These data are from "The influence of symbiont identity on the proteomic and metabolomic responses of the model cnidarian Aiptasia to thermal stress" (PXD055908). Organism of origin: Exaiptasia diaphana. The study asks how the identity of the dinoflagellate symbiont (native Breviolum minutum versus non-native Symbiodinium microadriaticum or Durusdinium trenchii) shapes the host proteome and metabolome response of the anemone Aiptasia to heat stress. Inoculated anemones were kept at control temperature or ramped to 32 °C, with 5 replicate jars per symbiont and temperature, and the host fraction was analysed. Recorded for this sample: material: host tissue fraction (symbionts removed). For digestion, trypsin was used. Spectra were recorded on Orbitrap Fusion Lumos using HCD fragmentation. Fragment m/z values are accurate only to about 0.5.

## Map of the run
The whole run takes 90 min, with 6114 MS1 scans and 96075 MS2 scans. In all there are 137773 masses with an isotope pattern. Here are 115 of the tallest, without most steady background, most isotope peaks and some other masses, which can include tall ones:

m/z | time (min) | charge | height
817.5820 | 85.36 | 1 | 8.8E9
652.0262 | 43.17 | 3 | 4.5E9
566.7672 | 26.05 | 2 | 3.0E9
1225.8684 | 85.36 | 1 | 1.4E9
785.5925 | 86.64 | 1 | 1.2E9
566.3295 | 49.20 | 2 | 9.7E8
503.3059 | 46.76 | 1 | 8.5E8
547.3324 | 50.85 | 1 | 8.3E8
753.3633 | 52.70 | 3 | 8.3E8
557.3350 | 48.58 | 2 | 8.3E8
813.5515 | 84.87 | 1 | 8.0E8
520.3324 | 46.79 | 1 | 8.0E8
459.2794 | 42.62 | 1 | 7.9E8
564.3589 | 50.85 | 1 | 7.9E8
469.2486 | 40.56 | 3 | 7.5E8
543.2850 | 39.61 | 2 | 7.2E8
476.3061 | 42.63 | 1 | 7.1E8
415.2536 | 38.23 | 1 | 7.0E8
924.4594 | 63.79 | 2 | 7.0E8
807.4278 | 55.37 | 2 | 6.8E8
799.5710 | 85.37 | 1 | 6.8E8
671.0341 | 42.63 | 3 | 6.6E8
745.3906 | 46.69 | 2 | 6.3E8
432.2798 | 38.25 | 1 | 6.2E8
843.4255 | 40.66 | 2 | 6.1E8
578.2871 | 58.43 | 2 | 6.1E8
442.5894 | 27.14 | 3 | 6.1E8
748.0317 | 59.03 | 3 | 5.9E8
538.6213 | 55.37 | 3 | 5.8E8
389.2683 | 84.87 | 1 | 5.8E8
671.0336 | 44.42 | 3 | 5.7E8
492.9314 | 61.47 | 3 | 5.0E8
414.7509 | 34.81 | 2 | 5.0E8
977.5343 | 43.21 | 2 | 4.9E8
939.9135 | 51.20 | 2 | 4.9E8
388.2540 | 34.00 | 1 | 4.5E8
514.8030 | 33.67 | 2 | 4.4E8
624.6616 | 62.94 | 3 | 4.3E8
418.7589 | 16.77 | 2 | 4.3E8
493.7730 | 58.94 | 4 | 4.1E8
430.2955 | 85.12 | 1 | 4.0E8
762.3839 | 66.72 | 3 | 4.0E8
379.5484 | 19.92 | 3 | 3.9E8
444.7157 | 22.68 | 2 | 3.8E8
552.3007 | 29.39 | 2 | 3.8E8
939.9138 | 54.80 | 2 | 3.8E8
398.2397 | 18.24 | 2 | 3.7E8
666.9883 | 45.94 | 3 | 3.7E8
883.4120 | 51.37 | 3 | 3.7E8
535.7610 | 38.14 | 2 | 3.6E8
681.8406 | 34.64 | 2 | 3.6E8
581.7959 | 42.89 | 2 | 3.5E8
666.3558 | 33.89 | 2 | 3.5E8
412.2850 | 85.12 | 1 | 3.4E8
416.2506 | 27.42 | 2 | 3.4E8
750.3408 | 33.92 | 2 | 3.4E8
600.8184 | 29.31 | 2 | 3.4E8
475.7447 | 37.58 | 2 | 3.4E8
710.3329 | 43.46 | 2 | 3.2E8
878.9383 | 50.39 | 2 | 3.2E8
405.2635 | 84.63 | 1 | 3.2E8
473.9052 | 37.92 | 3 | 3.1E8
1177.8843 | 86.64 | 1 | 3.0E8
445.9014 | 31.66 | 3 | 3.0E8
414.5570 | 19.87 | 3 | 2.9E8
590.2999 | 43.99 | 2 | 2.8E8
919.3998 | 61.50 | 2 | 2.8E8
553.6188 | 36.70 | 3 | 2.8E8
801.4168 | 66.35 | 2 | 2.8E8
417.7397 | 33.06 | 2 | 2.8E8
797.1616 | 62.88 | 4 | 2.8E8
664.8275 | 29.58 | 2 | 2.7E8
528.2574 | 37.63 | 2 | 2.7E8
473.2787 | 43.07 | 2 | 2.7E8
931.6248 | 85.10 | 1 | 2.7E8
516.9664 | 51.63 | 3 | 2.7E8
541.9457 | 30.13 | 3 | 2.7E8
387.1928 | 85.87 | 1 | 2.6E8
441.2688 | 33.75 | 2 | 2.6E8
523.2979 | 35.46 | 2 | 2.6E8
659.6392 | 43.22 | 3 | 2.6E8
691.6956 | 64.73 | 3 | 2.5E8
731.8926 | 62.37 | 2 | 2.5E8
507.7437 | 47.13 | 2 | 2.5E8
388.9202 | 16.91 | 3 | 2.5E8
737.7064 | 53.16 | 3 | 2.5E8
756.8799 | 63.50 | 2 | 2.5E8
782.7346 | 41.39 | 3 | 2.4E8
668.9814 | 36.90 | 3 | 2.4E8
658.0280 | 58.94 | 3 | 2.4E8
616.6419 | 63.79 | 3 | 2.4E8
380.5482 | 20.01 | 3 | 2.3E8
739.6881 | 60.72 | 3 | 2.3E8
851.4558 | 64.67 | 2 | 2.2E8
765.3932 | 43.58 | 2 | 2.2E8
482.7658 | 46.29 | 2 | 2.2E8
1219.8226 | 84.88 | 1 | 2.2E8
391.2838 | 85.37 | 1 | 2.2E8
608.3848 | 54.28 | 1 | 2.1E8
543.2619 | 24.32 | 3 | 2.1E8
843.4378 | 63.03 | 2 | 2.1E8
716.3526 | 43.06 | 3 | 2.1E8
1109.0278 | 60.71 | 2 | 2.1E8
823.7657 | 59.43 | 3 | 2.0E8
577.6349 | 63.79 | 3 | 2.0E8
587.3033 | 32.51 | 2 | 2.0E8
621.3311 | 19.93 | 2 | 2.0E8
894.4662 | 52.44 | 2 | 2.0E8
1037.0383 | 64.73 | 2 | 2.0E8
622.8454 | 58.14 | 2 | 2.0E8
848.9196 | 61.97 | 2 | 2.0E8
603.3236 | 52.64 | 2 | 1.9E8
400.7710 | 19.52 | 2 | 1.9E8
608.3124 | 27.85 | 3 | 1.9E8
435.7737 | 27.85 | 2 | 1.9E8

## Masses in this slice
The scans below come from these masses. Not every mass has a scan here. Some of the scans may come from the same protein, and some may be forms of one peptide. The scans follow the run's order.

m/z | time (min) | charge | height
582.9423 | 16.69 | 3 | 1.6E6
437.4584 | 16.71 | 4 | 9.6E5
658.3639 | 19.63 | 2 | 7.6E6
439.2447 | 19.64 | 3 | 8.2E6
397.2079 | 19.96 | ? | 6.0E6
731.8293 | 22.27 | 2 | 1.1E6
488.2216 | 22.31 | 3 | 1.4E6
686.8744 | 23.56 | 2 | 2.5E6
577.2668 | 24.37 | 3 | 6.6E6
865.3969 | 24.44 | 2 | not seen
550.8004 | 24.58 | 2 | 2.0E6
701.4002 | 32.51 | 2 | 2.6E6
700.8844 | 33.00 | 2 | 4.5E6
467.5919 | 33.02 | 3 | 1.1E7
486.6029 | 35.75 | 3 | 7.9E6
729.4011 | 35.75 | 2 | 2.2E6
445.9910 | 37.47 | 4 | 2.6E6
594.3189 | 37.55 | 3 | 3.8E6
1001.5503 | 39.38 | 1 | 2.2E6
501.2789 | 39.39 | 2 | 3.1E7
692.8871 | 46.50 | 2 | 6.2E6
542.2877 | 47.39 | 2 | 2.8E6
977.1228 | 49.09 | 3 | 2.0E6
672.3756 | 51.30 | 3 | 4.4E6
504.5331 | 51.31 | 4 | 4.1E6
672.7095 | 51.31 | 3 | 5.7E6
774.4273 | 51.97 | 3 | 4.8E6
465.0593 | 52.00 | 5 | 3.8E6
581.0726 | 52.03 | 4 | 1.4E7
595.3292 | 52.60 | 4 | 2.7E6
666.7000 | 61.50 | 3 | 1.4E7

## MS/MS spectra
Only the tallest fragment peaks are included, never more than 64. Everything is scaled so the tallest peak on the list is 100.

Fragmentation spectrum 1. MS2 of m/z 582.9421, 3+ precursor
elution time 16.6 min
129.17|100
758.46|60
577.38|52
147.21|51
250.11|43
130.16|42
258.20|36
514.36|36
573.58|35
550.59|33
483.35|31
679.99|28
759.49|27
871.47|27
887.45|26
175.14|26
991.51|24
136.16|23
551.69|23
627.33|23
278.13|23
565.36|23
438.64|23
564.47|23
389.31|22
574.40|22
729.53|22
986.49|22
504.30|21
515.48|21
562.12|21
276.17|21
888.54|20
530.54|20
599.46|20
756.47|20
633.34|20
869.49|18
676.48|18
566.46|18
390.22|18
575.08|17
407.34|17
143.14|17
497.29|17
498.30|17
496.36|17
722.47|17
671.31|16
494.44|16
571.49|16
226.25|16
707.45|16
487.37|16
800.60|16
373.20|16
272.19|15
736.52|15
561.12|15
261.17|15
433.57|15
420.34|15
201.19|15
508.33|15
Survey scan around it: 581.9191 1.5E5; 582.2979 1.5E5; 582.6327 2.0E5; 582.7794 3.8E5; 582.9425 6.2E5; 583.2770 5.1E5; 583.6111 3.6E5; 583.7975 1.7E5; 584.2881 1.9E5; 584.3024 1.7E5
Rank 1: QRDNLEDDKEDLEK
Probability: 0.98
Marked peaks:
- 147.21: y1
- 276.17: y2
- 389.31: y3
- 504.30: y4
- 633.34: y5
- 991.51: y8
- 561.12: y9^2
- 143.14: b2^2
- 514.36: b4
- 627.33: b5
- 756.47: b6
- 871.47: b7
- 986.49: b8
- 679.99: b11^2
- 736.52: b12^2
- 129.17: y1-18
- 497.29: b4-17
- 496.36: y8^2 or b4-18
- 577.38: precursor-18^3

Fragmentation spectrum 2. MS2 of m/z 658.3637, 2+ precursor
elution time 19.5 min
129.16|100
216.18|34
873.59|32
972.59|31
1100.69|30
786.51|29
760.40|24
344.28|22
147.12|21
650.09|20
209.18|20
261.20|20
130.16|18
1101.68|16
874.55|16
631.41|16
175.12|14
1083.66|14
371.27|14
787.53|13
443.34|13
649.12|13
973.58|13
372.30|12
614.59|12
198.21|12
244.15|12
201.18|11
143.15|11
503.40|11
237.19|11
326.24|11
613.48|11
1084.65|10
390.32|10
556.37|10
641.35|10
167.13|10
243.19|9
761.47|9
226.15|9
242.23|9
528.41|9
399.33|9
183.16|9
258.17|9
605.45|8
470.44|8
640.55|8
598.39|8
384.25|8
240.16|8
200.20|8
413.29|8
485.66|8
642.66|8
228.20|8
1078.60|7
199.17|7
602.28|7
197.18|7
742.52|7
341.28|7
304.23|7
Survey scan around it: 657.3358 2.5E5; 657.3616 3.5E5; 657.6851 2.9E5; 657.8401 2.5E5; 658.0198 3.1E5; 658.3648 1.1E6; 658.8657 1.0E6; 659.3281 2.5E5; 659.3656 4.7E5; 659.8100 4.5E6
Rank 1: SKQVIEQLENK
Probability: 0.99
Marked peaks:
- 147.12: y1
- 261.20: y2
- 390.32: y3
- 503.40: y4
- 631.41: y5
- 760.40: y6
- 873.59: y7
- 972.59: y8
- 1100.69: y9
- 216.18: b2
- 344.28: b3
- 443.34: b4
- 556.37: b5
- 129.16: y1-18
- 243.19: y2-18
- 244.15: y2-17
- 742.52: y6-18
- 1083.66: y9-17
- 198.21: b2-18
- 326.24: b3-18
- 528.41: a5 or b9^2
- 761.47: y6 13C
- 874.55: y7 13C
- 973.58: y8 13C
- 1084.65: y9-17 13C
- 1101.68: y9 13C

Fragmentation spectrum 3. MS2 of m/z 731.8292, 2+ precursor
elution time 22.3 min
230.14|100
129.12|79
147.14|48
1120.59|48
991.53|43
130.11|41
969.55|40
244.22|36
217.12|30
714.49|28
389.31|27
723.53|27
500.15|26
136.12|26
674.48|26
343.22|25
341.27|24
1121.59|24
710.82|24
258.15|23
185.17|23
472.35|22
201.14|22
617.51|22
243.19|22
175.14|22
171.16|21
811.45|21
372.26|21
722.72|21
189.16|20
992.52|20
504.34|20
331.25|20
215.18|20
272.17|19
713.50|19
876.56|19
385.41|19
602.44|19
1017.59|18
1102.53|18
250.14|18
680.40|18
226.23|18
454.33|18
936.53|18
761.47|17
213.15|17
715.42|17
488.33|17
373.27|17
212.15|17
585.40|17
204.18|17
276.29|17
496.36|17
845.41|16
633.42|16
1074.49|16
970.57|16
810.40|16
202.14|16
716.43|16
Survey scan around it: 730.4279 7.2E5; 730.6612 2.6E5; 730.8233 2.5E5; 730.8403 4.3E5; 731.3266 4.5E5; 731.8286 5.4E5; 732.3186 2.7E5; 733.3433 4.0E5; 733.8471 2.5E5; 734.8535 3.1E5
Relative to scan 1, this peptide measures about 284.16 Da lighter. Recurring here: scan 1's y1, y2, y3, y4, y5 and y8. Moved by the same mass: scan 1's b4 to 230.14 (b2 here), b5 to 343.22 (b3 here), b6 to 472.35 (b4 here).
Rank 1: DNLEDDKEDLEK
Probability: 0.99
Marked peaks:
- 147.14: y1
- 276.29: y2
- 389.31: y3
- 504.34: y4
- 633.42: y5
- 761.47: y6
- 876.56: y7
- 991.53: y8
- 496.36: y8^2
- 1120.59: y9
- 617.51: y10^2
- 674.48: y11^2
- 230.14: b2
- 343.22: b3
- 472.35: b4
- 1074.49: b9
- 129.12: y1-18
- 1102.53: y9-18
- 212.15: b2-18
- 213.15: b2-17
- 454.33: b4-18
- 372.26: y3-17 or y6-18^2
- 992.52: y8 13C
- 1121.59: y9 13C

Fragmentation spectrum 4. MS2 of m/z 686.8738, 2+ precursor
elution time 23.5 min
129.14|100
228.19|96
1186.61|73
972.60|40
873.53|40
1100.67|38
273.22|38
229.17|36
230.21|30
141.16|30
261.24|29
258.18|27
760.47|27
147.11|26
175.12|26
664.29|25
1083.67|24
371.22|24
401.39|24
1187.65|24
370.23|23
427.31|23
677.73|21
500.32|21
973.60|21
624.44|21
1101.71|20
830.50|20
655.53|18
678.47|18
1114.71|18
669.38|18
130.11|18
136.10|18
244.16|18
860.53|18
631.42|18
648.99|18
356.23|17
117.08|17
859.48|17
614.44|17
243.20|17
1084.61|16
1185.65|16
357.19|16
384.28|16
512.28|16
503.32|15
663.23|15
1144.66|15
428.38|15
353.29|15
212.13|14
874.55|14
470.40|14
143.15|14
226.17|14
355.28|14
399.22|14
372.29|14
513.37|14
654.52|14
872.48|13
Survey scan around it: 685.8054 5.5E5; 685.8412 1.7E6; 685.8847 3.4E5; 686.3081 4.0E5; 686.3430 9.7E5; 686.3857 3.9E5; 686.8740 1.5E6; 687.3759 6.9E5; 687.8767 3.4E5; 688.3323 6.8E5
Compared with scan 2, the neutral mass is about 57.02 Da heavier. Shared peaks include that scan's y1, y2, y4, y5, y6, y7, y8 and y9. Moved by the same mass: that scan's b2 to 273.22, b3 to 401.39, b4 to 500.32.
Rank 1: [Carbamidomethyl]-SKQVIEQLENK
Probability: 0.65
Other candidates: SK[Carbamidomethyl]QVIEQLENK, probability 0.05
Marked peaks for the leading candidate:
- 147.11: y1
- 261.24: y2
- 503.32: y4
- 631.42: y5
- 760.47: y6
- 873.53: y7
- 972.60: y8
- 1100.67: y9
- 273.22: b2
- 401.39: b3
- 500.32: b4
- 129.14: y1-18
- 243.20: y2-18
- 244.16: y2-17
- 1083.67: y9-17
- 384.28: b3-17
- 117.08: a1
- 874.55: y7 13C
- 973.60: y8 13C
- 1084.61: y9-17 13C
- 1101.71: y9 13C

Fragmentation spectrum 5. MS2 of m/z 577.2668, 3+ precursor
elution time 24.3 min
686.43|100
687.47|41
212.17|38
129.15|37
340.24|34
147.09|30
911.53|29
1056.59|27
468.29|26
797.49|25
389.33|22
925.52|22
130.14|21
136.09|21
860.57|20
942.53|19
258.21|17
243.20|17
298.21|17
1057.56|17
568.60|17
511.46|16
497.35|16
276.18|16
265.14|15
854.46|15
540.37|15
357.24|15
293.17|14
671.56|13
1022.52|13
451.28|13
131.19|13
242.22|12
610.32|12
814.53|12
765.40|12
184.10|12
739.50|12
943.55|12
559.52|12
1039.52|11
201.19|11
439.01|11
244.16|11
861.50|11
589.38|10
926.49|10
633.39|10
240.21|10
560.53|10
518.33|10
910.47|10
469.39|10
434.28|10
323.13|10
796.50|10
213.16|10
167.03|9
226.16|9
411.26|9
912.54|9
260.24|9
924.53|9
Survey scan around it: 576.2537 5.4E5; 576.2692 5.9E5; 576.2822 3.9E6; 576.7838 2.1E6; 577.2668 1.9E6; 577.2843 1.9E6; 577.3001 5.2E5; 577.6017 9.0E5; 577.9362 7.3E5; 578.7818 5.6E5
Compared with scan 1, the neutral mass is about 17.03 Da lighter. Shared peaks include scan 1's y1, y2, y3 and y5. Moved by the same mass, divided by the ion's charge: that scan's b4 to 497.35, b5 to 610.32, b6 to 739.50, b7 to 854.46, b11^2 to 671.56.
Rank 1: [Gln->pyro-Glu]-QRDNLEDDKEDLEK
Probability: 0.99
Marked peaks:
- 147.09: y1
- 276.18: y2
- 389.33: y3
- 633.39: y5
- 439.01: y7^2
- 497.35: b4
- 610.32: b5
- 739.50: b6
- 854.46: b7
- 671.56: b11^2
- 129.15: y1-18
- 258.21: y2-18
- 240.21: a2
- 540.37: b9-18^2 or y13^3

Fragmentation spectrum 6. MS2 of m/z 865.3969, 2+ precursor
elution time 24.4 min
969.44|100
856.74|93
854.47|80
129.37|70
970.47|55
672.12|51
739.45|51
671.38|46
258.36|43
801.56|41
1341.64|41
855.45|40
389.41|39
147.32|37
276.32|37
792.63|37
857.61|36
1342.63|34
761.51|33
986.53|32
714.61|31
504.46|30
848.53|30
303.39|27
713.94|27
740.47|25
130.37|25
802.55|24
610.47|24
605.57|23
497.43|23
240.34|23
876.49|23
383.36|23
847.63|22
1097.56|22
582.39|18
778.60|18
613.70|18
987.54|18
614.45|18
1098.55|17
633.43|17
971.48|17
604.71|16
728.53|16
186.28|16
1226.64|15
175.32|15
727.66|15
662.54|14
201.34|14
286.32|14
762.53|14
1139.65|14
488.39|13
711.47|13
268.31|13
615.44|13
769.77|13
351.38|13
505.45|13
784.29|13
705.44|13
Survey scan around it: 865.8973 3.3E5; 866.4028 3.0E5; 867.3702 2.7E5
Same neutral mass as scan 5, at another charge and at about the same time. The peaks in common include scan 5's b5, b6, b7, b11^2, y1, y2, y3 and y5.
Rank 1: [Gln->pyro-Glu]-QRDNLEDDKEDLEK
Probability: 0.99
Marked peaks:
- 147.32: y1
- 276.32: y2
- 389.41: y3
- 504.46: y4
- 633.43: y5
- 761.51: y6
- 876.49: y7
- 268.31: b2
- 383.36: b3
- 497.43: b4
- 610.47: b5
- 739.45: b6
- 854.47: b7
- 969.44: b8
- 1097.56: b9
- 1226.64: b10
- 1341.64: b11
- 671.38: b11^2
- 792.63: b13^2
- 240.34: a2
- 582.39: a5
- 711.47: a6
- 856.74: precursor-18^2
- 505.45: y4 13C
- 740.47: b6 13C
- 762.53: y6 13C
- 855.45: b7 13C
- 970.47: b8 13C
- 1098.55: b9 13C
- 1342.63: b11 13C

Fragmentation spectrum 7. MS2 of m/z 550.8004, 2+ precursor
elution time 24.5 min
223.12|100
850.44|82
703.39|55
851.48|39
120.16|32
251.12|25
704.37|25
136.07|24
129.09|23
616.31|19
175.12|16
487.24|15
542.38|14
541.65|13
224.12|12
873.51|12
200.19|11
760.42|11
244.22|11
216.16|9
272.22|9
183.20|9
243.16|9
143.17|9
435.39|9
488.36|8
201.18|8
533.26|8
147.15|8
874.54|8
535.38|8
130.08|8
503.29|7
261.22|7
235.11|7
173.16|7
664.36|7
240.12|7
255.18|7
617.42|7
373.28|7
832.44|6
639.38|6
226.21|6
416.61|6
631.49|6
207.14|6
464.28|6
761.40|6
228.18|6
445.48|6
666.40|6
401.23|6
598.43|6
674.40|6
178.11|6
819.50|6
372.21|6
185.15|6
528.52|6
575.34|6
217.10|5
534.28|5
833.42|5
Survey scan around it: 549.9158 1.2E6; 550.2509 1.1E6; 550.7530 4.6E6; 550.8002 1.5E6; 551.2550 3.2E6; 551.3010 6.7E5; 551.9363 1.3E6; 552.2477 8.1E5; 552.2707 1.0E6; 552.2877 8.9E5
Compared with scan 2, the neutral mass is about 215.13 Da lighter. Recurring here: scan 2's y1, y2, y4, y6 and y7. Moved by the same mass: that scan's b4 to 228.18 (b2 here).
Rank 1: QVIEQLENK
Probability: 0.90
Marked peaks:
- 147.15: y1
- 261.22: y2
- 503.29: y4
- 760.42: y6
- 873.51: y7
- 228.18: b2
- 598.43: b5
- 129.09: y1-18
- 244.22: y2-17
- 200.19: a2
- 243.16: y2-18 or y4-18^2
- 541.65: precursor-18^2
- 761.40: y6 13C
- 874.54: y7 13C

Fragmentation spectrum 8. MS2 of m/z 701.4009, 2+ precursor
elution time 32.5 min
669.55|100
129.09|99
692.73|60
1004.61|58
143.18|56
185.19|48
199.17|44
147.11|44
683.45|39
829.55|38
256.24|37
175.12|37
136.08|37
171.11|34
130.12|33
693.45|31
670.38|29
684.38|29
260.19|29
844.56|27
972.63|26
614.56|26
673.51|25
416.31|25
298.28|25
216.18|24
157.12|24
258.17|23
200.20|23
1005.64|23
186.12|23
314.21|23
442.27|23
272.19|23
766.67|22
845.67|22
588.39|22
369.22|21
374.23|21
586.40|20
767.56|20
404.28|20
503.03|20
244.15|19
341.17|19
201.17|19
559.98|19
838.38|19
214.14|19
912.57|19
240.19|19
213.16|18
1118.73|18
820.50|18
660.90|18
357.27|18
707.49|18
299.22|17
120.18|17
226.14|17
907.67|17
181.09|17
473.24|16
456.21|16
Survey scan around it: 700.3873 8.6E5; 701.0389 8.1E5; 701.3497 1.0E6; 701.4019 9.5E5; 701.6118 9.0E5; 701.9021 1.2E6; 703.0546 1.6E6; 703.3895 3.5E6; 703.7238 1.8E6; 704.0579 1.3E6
Rank 1: QSTLKEEIVNLK
Probability: 0.99
Marked peaks:
- 147.11: y1
- 260.19: y2
- 374.23: y3
- 473.24: y4
- 586.40: y5
- 844.56: y7
- 972.63: y8
- 216.18: b2
- 129.09: y1-18
- 357.27: y3-17
- 199.17: b2-17
- 912.57: b8-17
- 692.73: precursor-18^2

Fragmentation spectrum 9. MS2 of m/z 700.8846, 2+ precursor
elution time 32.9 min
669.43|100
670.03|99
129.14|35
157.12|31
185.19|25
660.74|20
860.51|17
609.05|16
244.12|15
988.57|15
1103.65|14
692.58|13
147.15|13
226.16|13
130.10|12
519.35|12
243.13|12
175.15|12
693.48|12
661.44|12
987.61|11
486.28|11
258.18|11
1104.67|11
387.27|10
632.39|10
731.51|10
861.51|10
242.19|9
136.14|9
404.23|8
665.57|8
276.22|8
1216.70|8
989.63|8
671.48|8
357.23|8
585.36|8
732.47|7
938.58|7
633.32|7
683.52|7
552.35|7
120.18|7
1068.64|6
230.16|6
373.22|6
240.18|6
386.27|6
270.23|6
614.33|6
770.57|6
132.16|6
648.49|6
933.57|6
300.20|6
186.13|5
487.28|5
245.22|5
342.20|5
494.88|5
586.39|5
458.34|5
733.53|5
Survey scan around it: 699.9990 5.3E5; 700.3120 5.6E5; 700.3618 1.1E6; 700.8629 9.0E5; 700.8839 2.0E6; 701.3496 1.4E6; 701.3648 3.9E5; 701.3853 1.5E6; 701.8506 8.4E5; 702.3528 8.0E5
Rank 1: ALLDKEVLDQEK
Probability: 0.99
Marked peaks:
- 147.15: y1
- 276.22: y2
- 404.23: y3
- 519.35: y4
- 632.39: y5
- 731.51: y6
- 860.51: y7
- 988.57: y8
- 494.88: y8^2
- 1103.65: y9
- 552.35: y9^2
- 1216.70: y10
- 609.05: y10^2
- 665.57: y11^2
- 185.19: b2
- 129.14: y1-18
- 258.18: y2-18
- 386.27: y3-18
- 387.27: y3-17
- 614.33: y5-18
- 357.23: y6-18^2
- 157.12: a2
- 270.23: a3
- 861.51: y7 13C
- 989.63: y8 13C
- 1104.67: y9 13C

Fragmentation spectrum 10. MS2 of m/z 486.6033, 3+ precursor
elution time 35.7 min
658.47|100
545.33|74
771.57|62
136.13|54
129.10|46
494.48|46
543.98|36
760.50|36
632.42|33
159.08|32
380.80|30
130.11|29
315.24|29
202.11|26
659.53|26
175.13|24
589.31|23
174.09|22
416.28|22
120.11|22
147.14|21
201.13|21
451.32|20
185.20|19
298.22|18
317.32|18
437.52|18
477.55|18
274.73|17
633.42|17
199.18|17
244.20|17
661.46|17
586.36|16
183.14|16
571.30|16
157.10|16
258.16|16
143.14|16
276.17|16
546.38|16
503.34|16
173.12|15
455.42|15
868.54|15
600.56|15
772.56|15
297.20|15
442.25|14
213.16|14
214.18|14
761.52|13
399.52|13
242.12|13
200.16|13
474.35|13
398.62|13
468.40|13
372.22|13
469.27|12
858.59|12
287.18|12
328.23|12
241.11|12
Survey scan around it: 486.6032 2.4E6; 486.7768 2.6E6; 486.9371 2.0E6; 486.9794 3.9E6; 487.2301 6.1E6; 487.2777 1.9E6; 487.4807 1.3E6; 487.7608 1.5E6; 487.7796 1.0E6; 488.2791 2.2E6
Rank 1: EEIVNLKEQLSR
Probability: 0.99
Marked peaks:
- 175.13: y1
- 503.34: y4
- 632.42: y5
- 760.50: y6
- 380.80: y6^2
- 437.52: y7^2
- 494.48: y8^2
- 543.98: y9^2
- 600.56: y10^2
- 372.22: b3
- 244.20: y2-18
- 241.11: b2-18
- 633.42: y5 13C
- 761.52: y6 13C

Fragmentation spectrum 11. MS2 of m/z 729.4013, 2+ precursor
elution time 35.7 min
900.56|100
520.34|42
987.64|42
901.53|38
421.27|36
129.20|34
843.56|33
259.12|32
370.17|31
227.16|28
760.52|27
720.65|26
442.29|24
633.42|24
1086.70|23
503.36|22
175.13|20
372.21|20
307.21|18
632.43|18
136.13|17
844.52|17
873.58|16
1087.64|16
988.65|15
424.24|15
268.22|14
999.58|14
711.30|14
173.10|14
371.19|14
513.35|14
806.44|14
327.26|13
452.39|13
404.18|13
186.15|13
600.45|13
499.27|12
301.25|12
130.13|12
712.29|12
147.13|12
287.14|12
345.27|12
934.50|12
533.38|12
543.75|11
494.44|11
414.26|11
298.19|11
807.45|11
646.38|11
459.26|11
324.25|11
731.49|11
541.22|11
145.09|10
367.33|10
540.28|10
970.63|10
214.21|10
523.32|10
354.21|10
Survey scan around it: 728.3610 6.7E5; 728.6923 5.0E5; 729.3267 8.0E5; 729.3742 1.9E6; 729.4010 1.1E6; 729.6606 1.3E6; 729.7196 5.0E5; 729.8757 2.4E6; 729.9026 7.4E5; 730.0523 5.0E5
The same neutral mass as scan 10, at another charge and at about the same time. Shared peaks include that scan's b3, y1, y4, y5, y6, y8^2 and y10^2.
Rank 1: EEIVNLKEQLSR
Probability: 0.99
Marked peaks:
- 175.13: y1
- 503.36: y4
- 632.43: y5
- 760.52: y6
- 873.58: y7
- 987.64: y8
- 494.44: y8^2
- 1086.70: y9
- 600.45: y10^2
- 259.12: b2
- 372.21: b3
- 970.63: y8-17
- 354.21: b3-18
- 720.65: precursor-18^2
- 988.65: y8 13C
- 1087.64: y9 13C

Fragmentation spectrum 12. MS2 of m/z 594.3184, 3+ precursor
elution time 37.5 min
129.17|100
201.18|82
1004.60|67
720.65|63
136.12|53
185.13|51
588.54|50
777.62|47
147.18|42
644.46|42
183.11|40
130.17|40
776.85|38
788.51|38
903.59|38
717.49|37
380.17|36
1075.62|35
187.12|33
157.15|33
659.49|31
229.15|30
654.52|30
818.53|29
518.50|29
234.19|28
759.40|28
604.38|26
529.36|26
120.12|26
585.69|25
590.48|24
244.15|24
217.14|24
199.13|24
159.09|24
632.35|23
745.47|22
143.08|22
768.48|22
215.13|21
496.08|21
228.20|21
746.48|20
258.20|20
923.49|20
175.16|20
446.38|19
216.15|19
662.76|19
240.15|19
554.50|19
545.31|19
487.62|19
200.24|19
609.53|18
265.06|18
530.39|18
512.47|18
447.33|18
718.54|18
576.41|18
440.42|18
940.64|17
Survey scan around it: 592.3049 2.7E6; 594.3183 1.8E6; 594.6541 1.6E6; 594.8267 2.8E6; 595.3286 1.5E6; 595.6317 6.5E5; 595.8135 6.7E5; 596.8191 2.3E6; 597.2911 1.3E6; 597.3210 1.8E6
Rank 1: EVLDQEKGHLADVLSK
Probability: 0.99
Marked peaks:
- 147.18: y1
- 234.19: y2
- 446.38: y4
- 632.35: y6
- 745.47: y7
- 662.76: y12^2
- 720.65: y13^2
- 776.85: y14^2
- 229.15: b2
- 129.17: y1-18
- 217.14: y2-17
- 659.49: b12-18^2
- 201.18: a2
- 518.50: y14^3 or b9^2
- 588.54: precursor-18^3

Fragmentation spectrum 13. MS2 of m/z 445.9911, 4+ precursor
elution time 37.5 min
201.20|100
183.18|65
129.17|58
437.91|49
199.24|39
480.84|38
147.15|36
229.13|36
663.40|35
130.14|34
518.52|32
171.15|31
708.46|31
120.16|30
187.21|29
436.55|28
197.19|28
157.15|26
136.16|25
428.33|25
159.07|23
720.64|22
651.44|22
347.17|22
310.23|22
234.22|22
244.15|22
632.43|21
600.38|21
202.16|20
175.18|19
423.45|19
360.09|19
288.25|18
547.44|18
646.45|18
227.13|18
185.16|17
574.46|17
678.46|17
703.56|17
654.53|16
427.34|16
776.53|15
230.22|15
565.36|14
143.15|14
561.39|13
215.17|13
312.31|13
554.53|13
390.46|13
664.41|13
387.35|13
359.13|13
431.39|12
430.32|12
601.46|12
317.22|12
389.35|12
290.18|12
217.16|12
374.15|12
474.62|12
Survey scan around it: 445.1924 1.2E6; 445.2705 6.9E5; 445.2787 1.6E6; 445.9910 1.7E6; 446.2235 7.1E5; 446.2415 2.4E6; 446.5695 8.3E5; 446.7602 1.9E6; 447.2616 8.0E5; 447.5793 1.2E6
The same neutral mass as scan 12, in a different charge state and at about the same time. The peaks in common include that scan's b2, y1, y2, y6 and y13^2.
Rank 1: EVLDQEKGHLADVLSK
Probability: 0.98
Marked peaks:
- 147.15: y1
- 234.22: y2
- 347.17: y3
- 561.39: y5
- 632.43: y6
- 720.64: y13^2
- 480.84: y13^3
- 229.13: b2
- 129.17: y1-18
- 217.16: y2-17
- 428.33: y4-18
- 201.20: a2
- 518.52: y14^3 or b9^2

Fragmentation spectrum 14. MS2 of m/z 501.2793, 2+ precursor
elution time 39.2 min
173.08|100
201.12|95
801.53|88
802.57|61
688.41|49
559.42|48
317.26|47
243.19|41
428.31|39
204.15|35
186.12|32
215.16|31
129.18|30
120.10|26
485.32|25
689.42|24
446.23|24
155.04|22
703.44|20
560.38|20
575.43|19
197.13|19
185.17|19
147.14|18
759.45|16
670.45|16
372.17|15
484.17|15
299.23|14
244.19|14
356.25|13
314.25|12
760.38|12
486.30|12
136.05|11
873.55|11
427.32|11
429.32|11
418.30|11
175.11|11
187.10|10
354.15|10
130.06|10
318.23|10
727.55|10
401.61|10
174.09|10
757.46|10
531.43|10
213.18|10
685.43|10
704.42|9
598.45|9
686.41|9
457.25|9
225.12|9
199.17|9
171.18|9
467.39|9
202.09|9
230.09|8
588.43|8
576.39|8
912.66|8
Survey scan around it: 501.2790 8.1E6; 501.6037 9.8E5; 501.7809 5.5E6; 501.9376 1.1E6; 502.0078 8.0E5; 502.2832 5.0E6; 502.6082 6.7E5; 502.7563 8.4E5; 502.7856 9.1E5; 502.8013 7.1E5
Rank 1: AELELEIGK
Probability: 0.99
Marked peaks:
- 147.14: y1
- 204.15: y2
- 317.26: y3
- 446.23: y4
- 559.42: y5
- 688.41: y6
- 801.53: y7
- 201.12: b2
- 314.25: b3
- 685.43: b6
- 129.18: y1-18
- 186.12: y2-18
- 299.23: y3-18
- 670.45: y6-18
- 912.66: y8-18
- 173.08: a2
- 560.38: y5 13C
- 689.42: y6 13C

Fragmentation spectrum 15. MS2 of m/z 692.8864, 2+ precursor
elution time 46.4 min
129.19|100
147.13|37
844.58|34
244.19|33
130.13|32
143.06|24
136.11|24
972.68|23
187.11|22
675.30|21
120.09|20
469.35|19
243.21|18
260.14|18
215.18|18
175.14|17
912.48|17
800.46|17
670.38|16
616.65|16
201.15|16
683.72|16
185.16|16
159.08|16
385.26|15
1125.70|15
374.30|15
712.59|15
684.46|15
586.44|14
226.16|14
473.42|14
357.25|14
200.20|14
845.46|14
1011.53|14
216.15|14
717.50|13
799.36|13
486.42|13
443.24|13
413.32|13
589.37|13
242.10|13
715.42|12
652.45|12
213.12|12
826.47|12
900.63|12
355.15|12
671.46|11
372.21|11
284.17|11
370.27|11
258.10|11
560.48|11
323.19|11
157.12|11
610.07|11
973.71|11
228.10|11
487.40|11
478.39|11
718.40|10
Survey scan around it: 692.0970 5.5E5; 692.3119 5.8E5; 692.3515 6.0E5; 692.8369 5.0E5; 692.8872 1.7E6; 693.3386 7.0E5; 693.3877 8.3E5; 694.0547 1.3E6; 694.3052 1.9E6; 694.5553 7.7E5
Against scan 8, the neutral mass is about 17.03 Da lighter. The peaks in common include that scan's y1, y2, y3, y4, y5, y7 and y8.
Rank 1: [Gln->pyro-Glu]-QSTLKEEIVNLK
Probability: 0.99
Marked peaks:
- 147.13: y1
- 260.14: y2
- 374.30: y3
- 473.42: y4
- 586.44: y5
- 715.42: y6
- 844.58: y7
- 972.68: y8
- 413.32: b4
- 670.38: b6
- 799.36: b7
- 912.48: b8
- 1011.53: b9
- 1125.70: b10
- 129.19: y1-18
- 243.21: y2-17
- 357.25: y3-17
- 826.47: y7-18
- 652.45: b6-18
- 385.26: a4
- 845.46: y7 13C
- 973.71: y8 13C

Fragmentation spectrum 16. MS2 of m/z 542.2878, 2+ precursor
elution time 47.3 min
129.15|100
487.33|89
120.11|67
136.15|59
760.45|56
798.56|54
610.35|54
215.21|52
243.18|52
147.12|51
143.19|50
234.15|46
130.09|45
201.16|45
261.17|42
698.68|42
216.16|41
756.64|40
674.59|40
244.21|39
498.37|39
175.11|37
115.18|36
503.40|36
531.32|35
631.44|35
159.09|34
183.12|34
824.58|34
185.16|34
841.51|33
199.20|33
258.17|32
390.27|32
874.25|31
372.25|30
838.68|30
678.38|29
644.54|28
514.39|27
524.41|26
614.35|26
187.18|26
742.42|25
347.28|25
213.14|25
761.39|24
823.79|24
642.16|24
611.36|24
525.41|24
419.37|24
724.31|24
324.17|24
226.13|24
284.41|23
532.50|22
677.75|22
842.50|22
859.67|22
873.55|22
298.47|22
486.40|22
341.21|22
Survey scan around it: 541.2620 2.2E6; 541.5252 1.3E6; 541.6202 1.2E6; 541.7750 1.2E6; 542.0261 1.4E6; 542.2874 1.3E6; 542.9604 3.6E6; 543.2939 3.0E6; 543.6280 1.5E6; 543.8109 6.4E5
Against scan 7, the neutral mass is about 17.03 Da lighter. Recurring here: that scan's y1, y2, y4, y6 and y7.
Rank 1: [Gln->pyro-Glu]-QVIEQLENK
Probability: 0.99
Marked peaks:
- 147.12: y1
- 261.17: y2
- 390.27: y3
- 503.40: y4
- 631.44: y5
- 760.45: y6
- 873.55: y7
- 324.17: b3
- 129.15: y1-18
- 614.35: y5-17
- 742.42: y6-18
- 183.12: a2
- 761.39: y6 13C

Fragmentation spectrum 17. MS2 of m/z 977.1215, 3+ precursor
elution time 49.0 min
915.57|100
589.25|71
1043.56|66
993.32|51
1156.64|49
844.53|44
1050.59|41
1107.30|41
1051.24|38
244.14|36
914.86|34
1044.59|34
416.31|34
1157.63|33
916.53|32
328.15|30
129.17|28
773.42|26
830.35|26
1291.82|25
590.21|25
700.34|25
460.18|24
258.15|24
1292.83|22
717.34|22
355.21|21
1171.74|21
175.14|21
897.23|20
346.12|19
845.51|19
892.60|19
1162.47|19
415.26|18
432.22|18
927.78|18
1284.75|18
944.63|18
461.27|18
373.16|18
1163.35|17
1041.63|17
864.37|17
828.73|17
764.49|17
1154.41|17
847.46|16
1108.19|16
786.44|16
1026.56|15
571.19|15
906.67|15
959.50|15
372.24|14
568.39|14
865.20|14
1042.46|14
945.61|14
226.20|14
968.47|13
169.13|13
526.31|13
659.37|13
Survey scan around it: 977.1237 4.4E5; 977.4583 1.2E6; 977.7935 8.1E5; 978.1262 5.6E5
Rank 1: [Gln->pyro-Glu]-QSM[Oxidation]NEQIDGVTAENEKLQAANNELQR
Probability: 0.99
Marked peaks:
- 175.14: y1
- 416.31: y3
- 659.37: y5
- 773.42: y6
- 844.53: y7
- 915.57: y8
- 1043.56: y9
- 1156.64: y10
- 1284.75: y11
- 764.49: y13^2
- 864.37: y15^2
- 914.86: y16^2
- 993.32: y18^2
- 1050.59: y19^2
- 1107.30: y20^2
- 346.12: b3
- 460.18: b4
- 589.25: b5
- 717.34: b6
- 830.35: b7
- 1026.56: y9-17
- 1041.63: y19-18^2
- 328.15: b3-18
- 571.19: b5-18
- 432.22: a4
- 590.21: b5 13C
- 845.51: y7 13C
- 916.53: y8 13C
- 1044.59: y9 13C
- 1157.63: y10 13C

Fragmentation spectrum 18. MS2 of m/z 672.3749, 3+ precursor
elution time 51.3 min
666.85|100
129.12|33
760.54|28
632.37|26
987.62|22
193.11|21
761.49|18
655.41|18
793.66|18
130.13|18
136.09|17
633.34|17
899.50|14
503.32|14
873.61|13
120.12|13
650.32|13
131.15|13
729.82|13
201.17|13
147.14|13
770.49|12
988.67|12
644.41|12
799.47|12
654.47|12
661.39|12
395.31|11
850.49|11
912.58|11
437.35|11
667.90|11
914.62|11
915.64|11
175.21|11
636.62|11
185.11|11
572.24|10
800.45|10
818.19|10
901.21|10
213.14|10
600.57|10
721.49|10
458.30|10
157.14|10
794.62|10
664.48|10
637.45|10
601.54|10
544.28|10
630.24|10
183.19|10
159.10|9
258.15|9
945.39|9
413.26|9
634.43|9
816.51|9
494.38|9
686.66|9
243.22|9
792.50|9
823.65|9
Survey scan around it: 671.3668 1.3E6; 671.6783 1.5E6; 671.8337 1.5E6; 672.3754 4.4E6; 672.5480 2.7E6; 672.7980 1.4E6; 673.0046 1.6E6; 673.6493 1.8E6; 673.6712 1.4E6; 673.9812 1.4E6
Against scan 10, the neutral mass is about 557.31 Da heavier. Shared peaks include scan 10's y1, y4, y5, y6, y8^2 and y10^2.
Rank 1: QSTLKEEIVNLKEQLSR
Probability: 0.99
Marked peaks:
- 175.21: y1
- 503.32: y4
- 632.37: y5
- 760.54: y6
- 873.61: y7
- 987.62: y8
- 494.38: y8^2
- 600.57: y10^2
- 793.66: y13^2
- 816.51: b7
- 157.14: y1-18
- 413.26: b4-17
- 799.47: b7-17
- 666.85: precursor-18^3
- 988.67: y8 13C

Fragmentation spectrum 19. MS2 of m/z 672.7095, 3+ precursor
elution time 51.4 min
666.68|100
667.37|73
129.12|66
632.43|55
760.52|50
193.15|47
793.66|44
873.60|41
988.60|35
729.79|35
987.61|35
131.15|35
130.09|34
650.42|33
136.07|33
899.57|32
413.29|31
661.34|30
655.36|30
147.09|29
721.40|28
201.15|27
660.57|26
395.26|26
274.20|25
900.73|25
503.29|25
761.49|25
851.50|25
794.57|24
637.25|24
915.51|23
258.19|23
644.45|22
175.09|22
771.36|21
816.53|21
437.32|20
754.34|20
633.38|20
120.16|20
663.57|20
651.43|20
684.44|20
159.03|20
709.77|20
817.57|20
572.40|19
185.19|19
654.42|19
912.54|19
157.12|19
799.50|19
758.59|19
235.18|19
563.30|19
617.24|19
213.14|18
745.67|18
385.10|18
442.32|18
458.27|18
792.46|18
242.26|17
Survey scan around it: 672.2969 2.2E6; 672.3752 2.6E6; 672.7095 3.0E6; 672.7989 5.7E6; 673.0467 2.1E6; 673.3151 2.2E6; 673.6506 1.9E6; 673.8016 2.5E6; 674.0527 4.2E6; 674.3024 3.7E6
Rank 1: QSTLKEEIVNLKEQLSR selected as M+1
Probability: 0.98
Marked peaks:
- 175.09: y1
- 503.29: y4
- 632.43: y5
- 760.52: y6
- 873.60: y7
- 987.61: y8
- 729.79: y12^2
- 793.66: y13^2
- 816.53: b7
- 157.12: y1-18
- 413.29: b4-17
- 799.50: b7-17
- 666.68: precursor-18^3
- 633.38: y5 13C
- 761.49: y6 13C

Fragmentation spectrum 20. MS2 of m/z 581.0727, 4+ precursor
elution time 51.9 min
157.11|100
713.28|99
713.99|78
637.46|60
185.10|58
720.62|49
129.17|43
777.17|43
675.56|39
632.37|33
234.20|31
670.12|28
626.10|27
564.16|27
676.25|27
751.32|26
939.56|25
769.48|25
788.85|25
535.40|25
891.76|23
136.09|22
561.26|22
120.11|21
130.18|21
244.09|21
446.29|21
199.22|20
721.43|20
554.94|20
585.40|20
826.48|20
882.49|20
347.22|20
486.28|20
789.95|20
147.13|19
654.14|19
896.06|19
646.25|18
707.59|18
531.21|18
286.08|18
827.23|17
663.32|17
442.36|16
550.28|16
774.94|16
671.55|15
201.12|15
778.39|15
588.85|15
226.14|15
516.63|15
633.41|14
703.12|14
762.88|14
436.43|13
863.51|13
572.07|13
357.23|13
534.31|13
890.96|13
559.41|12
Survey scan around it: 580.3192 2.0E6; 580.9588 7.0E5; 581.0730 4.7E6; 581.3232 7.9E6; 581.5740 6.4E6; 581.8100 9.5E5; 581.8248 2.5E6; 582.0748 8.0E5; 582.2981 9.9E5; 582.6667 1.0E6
Compared with scan 13, this peptide measures about 540.33 Da heavier. Shared peaks include that scan's y1, y2, y3, y5 and y6. Moved by the same mass: that scan's b2 to 769.48 (b7 here).
Rank 1: ALLDKEVLDQEKGHLADVLSK
Probability: 0.99
Marked peaks:
- 147.13: y1
- 234.20: y2
- 347.22: y3
- 446.29: y4
- 561.26: y5
- 632.37: y6
- 882.49: y8
- 939.56: y9
- 534.31: y10^2
- 777.17: y14^2
- 826.48: y15^2
- 890.96: y16^2
- 637.46: y17^3
- 675.56: y18^3
- 713.28: y19^3
- 185.10: b2
- 769.48: b7
- 788.85: b14^2
- 129.17: y1-18
- 157.11: a2
- 720.62: y13^2 or b13^2
- 633.41: y6 13C

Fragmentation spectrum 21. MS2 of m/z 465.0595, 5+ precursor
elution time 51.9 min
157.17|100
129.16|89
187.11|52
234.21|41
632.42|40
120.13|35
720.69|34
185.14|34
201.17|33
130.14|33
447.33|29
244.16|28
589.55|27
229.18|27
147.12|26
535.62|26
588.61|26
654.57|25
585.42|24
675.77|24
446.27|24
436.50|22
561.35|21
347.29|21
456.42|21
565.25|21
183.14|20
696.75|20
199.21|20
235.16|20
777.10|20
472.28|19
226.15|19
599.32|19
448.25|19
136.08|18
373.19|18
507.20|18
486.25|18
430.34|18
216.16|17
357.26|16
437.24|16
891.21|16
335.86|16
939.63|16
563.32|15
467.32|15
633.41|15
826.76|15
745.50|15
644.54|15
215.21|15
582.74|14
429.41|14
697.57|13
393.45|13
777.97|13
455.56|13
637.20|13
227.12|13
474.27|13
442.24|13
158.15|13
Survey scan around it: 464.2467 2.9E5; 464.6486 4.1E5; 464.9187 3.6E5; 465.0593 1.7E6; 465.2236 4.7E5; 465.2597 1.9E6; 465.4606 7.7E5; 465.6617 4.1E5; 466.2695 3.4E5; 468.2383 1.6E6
The same neutral mass as scan 20, at another charge and at about the same time. The peaks in common include scan 20's y3, y4, y5, y6, y9, y14^2, y15^2 and y16^2.
Rank 1: ALLDKEVLDQEKGHLADVLSK
Probability: 0.99
Marked peaks:
- 147.12: y1
- 234.21: y2
- 347.29: y3
- 446.27: y4
- 561.35: y5
- 632.42: y6
- 745.50: y7
- 939.63: y9
- 599.32: y11^2
- 777.10: y14^2
- 826.76: y15^2
- 891.21: y16^2
- 185.14: b2
- 335.86: b6^2
- 563.32: b10^2
- 129.16: y1-18
- 216.16: y2-18
- 157.17: a2
- 720.69: y13^2 or b13^2
- 633.41: y6 13C

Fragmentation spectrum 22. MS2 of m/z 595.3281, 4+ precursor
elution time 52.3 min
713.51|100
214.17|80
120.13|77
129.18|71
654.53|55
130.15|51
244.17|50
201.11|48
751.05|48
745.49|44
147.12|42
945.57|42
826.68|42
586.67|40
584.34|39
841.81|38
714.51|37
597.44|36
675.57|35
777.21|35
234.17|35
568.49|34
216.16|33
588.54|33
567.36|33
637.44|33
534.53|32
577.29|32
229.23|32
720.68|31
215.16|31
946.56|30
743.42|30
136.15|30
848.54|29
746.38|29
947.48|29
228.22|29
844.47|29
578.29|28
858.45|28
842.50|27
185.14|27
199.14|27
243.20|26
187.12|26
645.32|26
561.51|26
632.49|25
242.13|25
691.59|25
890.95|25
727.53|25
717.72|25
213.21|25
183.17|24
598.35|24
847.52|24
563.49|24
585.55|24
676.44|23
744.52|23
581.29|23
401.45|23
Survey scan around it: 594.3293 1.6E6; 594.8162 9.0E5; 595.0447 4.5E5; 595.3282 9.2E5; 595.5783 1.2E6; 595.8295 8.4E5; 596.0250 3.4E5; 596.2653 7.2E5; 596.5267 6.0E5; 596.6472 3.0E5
Against scan 20, this peptide measures about 57.02 Da heavier. Shared peaks include that scan's y2, y5, y6, y10^2, y14^2, y15^2, y16^2 and y18^3. Shifted by that mass: scan 20's b2 to 242.13.
Rank 1: [Carbamidomethyl]-ALLDKEVLDQEKGHLADVLSK
Probability: 0.50
Other candidates: ALLD[Carbamidomethyl]KEVLDQEKGHLADVLSK, probability 0.15; ALLDKE[Carbamidomethyl]VLDQEKGHLADVLSK, probability 0.05; ALLDK[Carbamidomethyl]EVLDQEKGHLADVLSK, probability 0.05
Marked peaks for the leading candidate:
- 147.12: y1
- 234.17: y2
- 561.51: y5
- 632.49: y6
- 745.49: y7
- 534.53: y10^2
- 777.21: y14^2
- 826.68: y15^2
- 890.95: y16^2
- 675.57: y18^3
- 751.05: y20^3
- 242.13: b2
- 727.53: b6
- 645.32: b17^3
- 581.29: b5-17
- 214.17: a2
- 129.18: b1 or y1-18
- 720.68: b12^2 or y13^2

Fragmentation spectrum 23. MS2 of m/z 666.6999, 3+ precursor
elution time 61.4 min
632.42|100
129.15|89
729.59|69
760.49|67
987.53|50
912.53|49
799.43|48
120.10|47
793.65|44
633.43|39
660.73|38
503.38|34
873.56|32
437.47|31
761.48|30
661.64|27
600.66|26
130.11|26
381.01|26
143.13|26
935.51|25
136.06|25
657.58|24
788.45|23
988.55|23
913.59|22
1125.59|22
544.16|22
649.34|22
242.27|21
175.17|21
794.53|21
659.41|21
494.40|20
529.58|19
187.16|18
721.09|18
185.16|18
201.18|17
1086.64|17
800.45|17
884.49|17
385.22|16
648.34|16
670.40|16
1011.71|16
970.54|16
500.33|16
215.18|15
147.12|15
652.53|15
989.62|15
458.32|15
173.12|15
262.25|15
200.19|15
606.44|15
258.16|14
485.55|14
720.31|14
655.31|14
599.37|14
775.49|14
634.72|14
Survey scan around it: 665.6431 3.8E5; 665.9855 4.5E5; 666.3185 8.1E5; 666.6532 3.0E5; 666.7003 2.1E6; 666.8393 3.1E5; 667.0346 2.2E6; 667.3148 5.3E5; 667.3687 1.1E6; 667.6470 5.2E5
Compared with scan 18, the neutral mass is about 17.03 Da lighter. Recurring here: that scan's y4, y5, y6, y7, y8, y8^2, y10^2 and y13^2. Moved by the same mass: that scan's b7 to 799.43.
Rank 1: [Gln->pyro-Glu]-QSTLKEEIVNLKEQLSR
Probability: 0.99
Marked peaks:
- 175.17: y1
- 262.25: y2
- 503.38: y4
- 632.42: y5
- 760.49: y6
- 381.01: y6^2
- 873.56: y7
- 437.47: y7^2
- 987.53: y8
- 494.40: y8^2
- 1086.64: y9
- 544.16: y9^2
- 600.66: y10^2
- 729.59: y12^2
- 793.65: y13^2
- 670.40: b6
- 799.43: b7
- 1011.71: b9
- 1125.59: b10
- 970.54: y8-17
- 385.22: a4
- 912.53: b8 or b16^2
- 660.73: precursor-18^3
- 633.43: y5 13C
- 761.48: y6 13C
- 800.45: b7 13C
- 988.55: y8 13C

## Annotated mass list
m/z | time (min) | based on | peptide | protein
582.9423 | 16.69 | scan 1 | QRDNLEDDKEDLEK | Rootletin-like coiled-coil domain-containing protein (A0A913X998)
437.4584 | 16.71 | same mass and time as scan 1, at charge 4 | QRDNLEDDKEDLEK | Rootletin-like coiled-coil domain-containing protein (A0A913X998)
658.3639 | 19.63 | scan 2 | SKQVIEQLENK | Rootletin-like coiled-coil domain-containing protein (A0A913X998)
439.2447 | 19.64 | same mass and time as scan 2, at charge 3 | SKQVIEQLENK | Rootletin-like coiled-coil domain-containing protein (A0A913X998)
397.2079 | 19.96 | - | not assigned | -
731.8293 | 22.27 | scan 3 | DNLEDDKEDLEK | Rootletin-like coiled-coil domain-containing protein (A0A913X998)
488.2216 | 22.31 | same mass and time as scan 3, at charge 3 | DNLEDDKEDLEK | Rootletin-like coiled-coil domain-containing protein (A0A913X998)
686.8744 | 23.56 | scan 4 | [Carbamidomethyl]-SKQVIEQLENK (uncertain) | Rootletin-like coiled-coil domain-containing protein (A0A913X998), if the peptide is right
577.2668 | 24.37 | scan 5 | [Gln->pyro-Glu]-QRDNLEDDKEDLEK | Rootletin-like coiled-coil domain-containing protein (A0A913X998)
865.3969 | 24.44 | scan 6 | [Gln->pyro-Glu]-QRDNLEDDKEDLEK | Rootletin-like coiled-coil domain-containing protein (A0A913X998)
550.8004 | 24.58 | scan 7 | QVIEQLENK | Rootletin-like coiled-coil domain-containing protein (A0A913X998)
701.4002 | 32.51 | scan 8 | QSTLKEEIVNLK | Rootletin-like coiled-coil domain-containing protein (A0A913X998)
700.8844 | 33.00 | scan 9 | ALLDKEVLDQEK | Rootletin-like coiled-coil domain-containing protein (A0A913X998)
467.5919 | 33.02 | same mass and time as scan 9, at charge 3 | ALLDKEVLDQEK | Rootletin-like coiled-coil domain-containing protein (A0A913X998)
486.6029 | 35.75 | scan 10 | EEIVNLKEQLSR | Rootletin-like coiled-coil domain-containing protein (A0A913X998)
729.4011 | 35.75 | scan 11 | EEIVNLKEQLSR | Rootletin-like coiled-coil domain-containing protein (A0A913X998)
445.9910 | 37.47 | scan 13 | EVLDQEKGHLADVLSK | Rootletin-like coiled-coil domain-containing protein (A0A913X998)
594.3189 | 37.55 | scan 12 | EVLDQEKGHLADVLSK | Rootletin-like coiled-coil domain-containing protein (A0A913X998)
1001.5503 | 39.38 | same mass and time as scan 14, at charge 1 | AELELEIGK | Rootletin-like coiled-coil domain-containing protein (A0A913X998)
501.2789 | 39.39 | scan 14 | AELELEIGK | Rootletin-like coiled-coil domain-containing protein (A0A913X998)
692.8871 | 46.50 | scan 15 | [Gln->pyro-Glu]-QSTLKEEIVNLK | Rootletin-like coiled-coil domain-containing protein (A0A913X998)
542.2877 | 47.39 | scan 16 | [Gln->pyro-Glu]-QVIEQLENK | Rootletin-like coiled-coil domain-containing protein (A0A913X998)
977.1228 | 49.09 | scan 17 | [Gln->pyro-Glu]-QSM[Oxidation]NEQIDGVTAENEKLQAANNELQR | Rootletin-like coiled-coil domain-containing protein (A0A913X998)
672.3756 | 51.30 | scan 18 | QSTLKEEIVNLKEQLSR | Rootletin-like coiled-coil domain-containing protein (A0A913X998)
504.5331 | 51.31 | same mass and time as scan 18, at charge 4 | QSTLKEEIVNLKEQLSR | Rootletin-like coiled-coil domain-containing protein (A0A913X998)
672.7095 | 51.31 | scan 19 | QSTLKEEIVNLKEQLSR selected as M+1 | Rootletin-like coiled-coil domain-containing protein (A0A913X998)
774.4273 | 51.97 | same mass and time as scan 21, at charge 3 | ALLDKEVLDQEKGHLADVLSK | Rootletin-like coiled-coil domain-containing protein (A0A913X998)
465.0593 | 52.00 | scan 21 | ALLDKEVLDQEKGHLADVLSK | Rootletin-like coiled-coil domain-containing protein (A0A913X998)
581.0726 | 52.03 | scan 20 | ALLDKEVLDQEKGHLADVLSK | Rootletin-like coiled-coil domain-containing protein (A0A913X998)
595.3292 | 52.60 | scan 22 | [Carbamidomethyl]-ALLDKEVLDQEKGHLADVLSK (uncertain) | Rootletin-like coiled-coil domain-containing protein (A0A913X998), if the peptide is right
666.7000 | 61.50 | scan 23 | [Gln->pyro-Glu]-QSTLKEEIVNLKEQLSR | Rootletin-like coiled-coil domain-containing protein (A0A913X998)

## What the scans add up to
- Scans 1, 2, 3, 5, 6, 7, 8, 9, 10, 11, 12, 13, 14, 15, 16, 17, 18, 19, 20, 21 and 23: 12 peptides of Rootletin-like coiled-coil domain-containing protein (A0A913X998). These scans cover residues 654-693, 705-753 and 759-767 of its 2159 residues. Scans 4 and 22 may belong here too.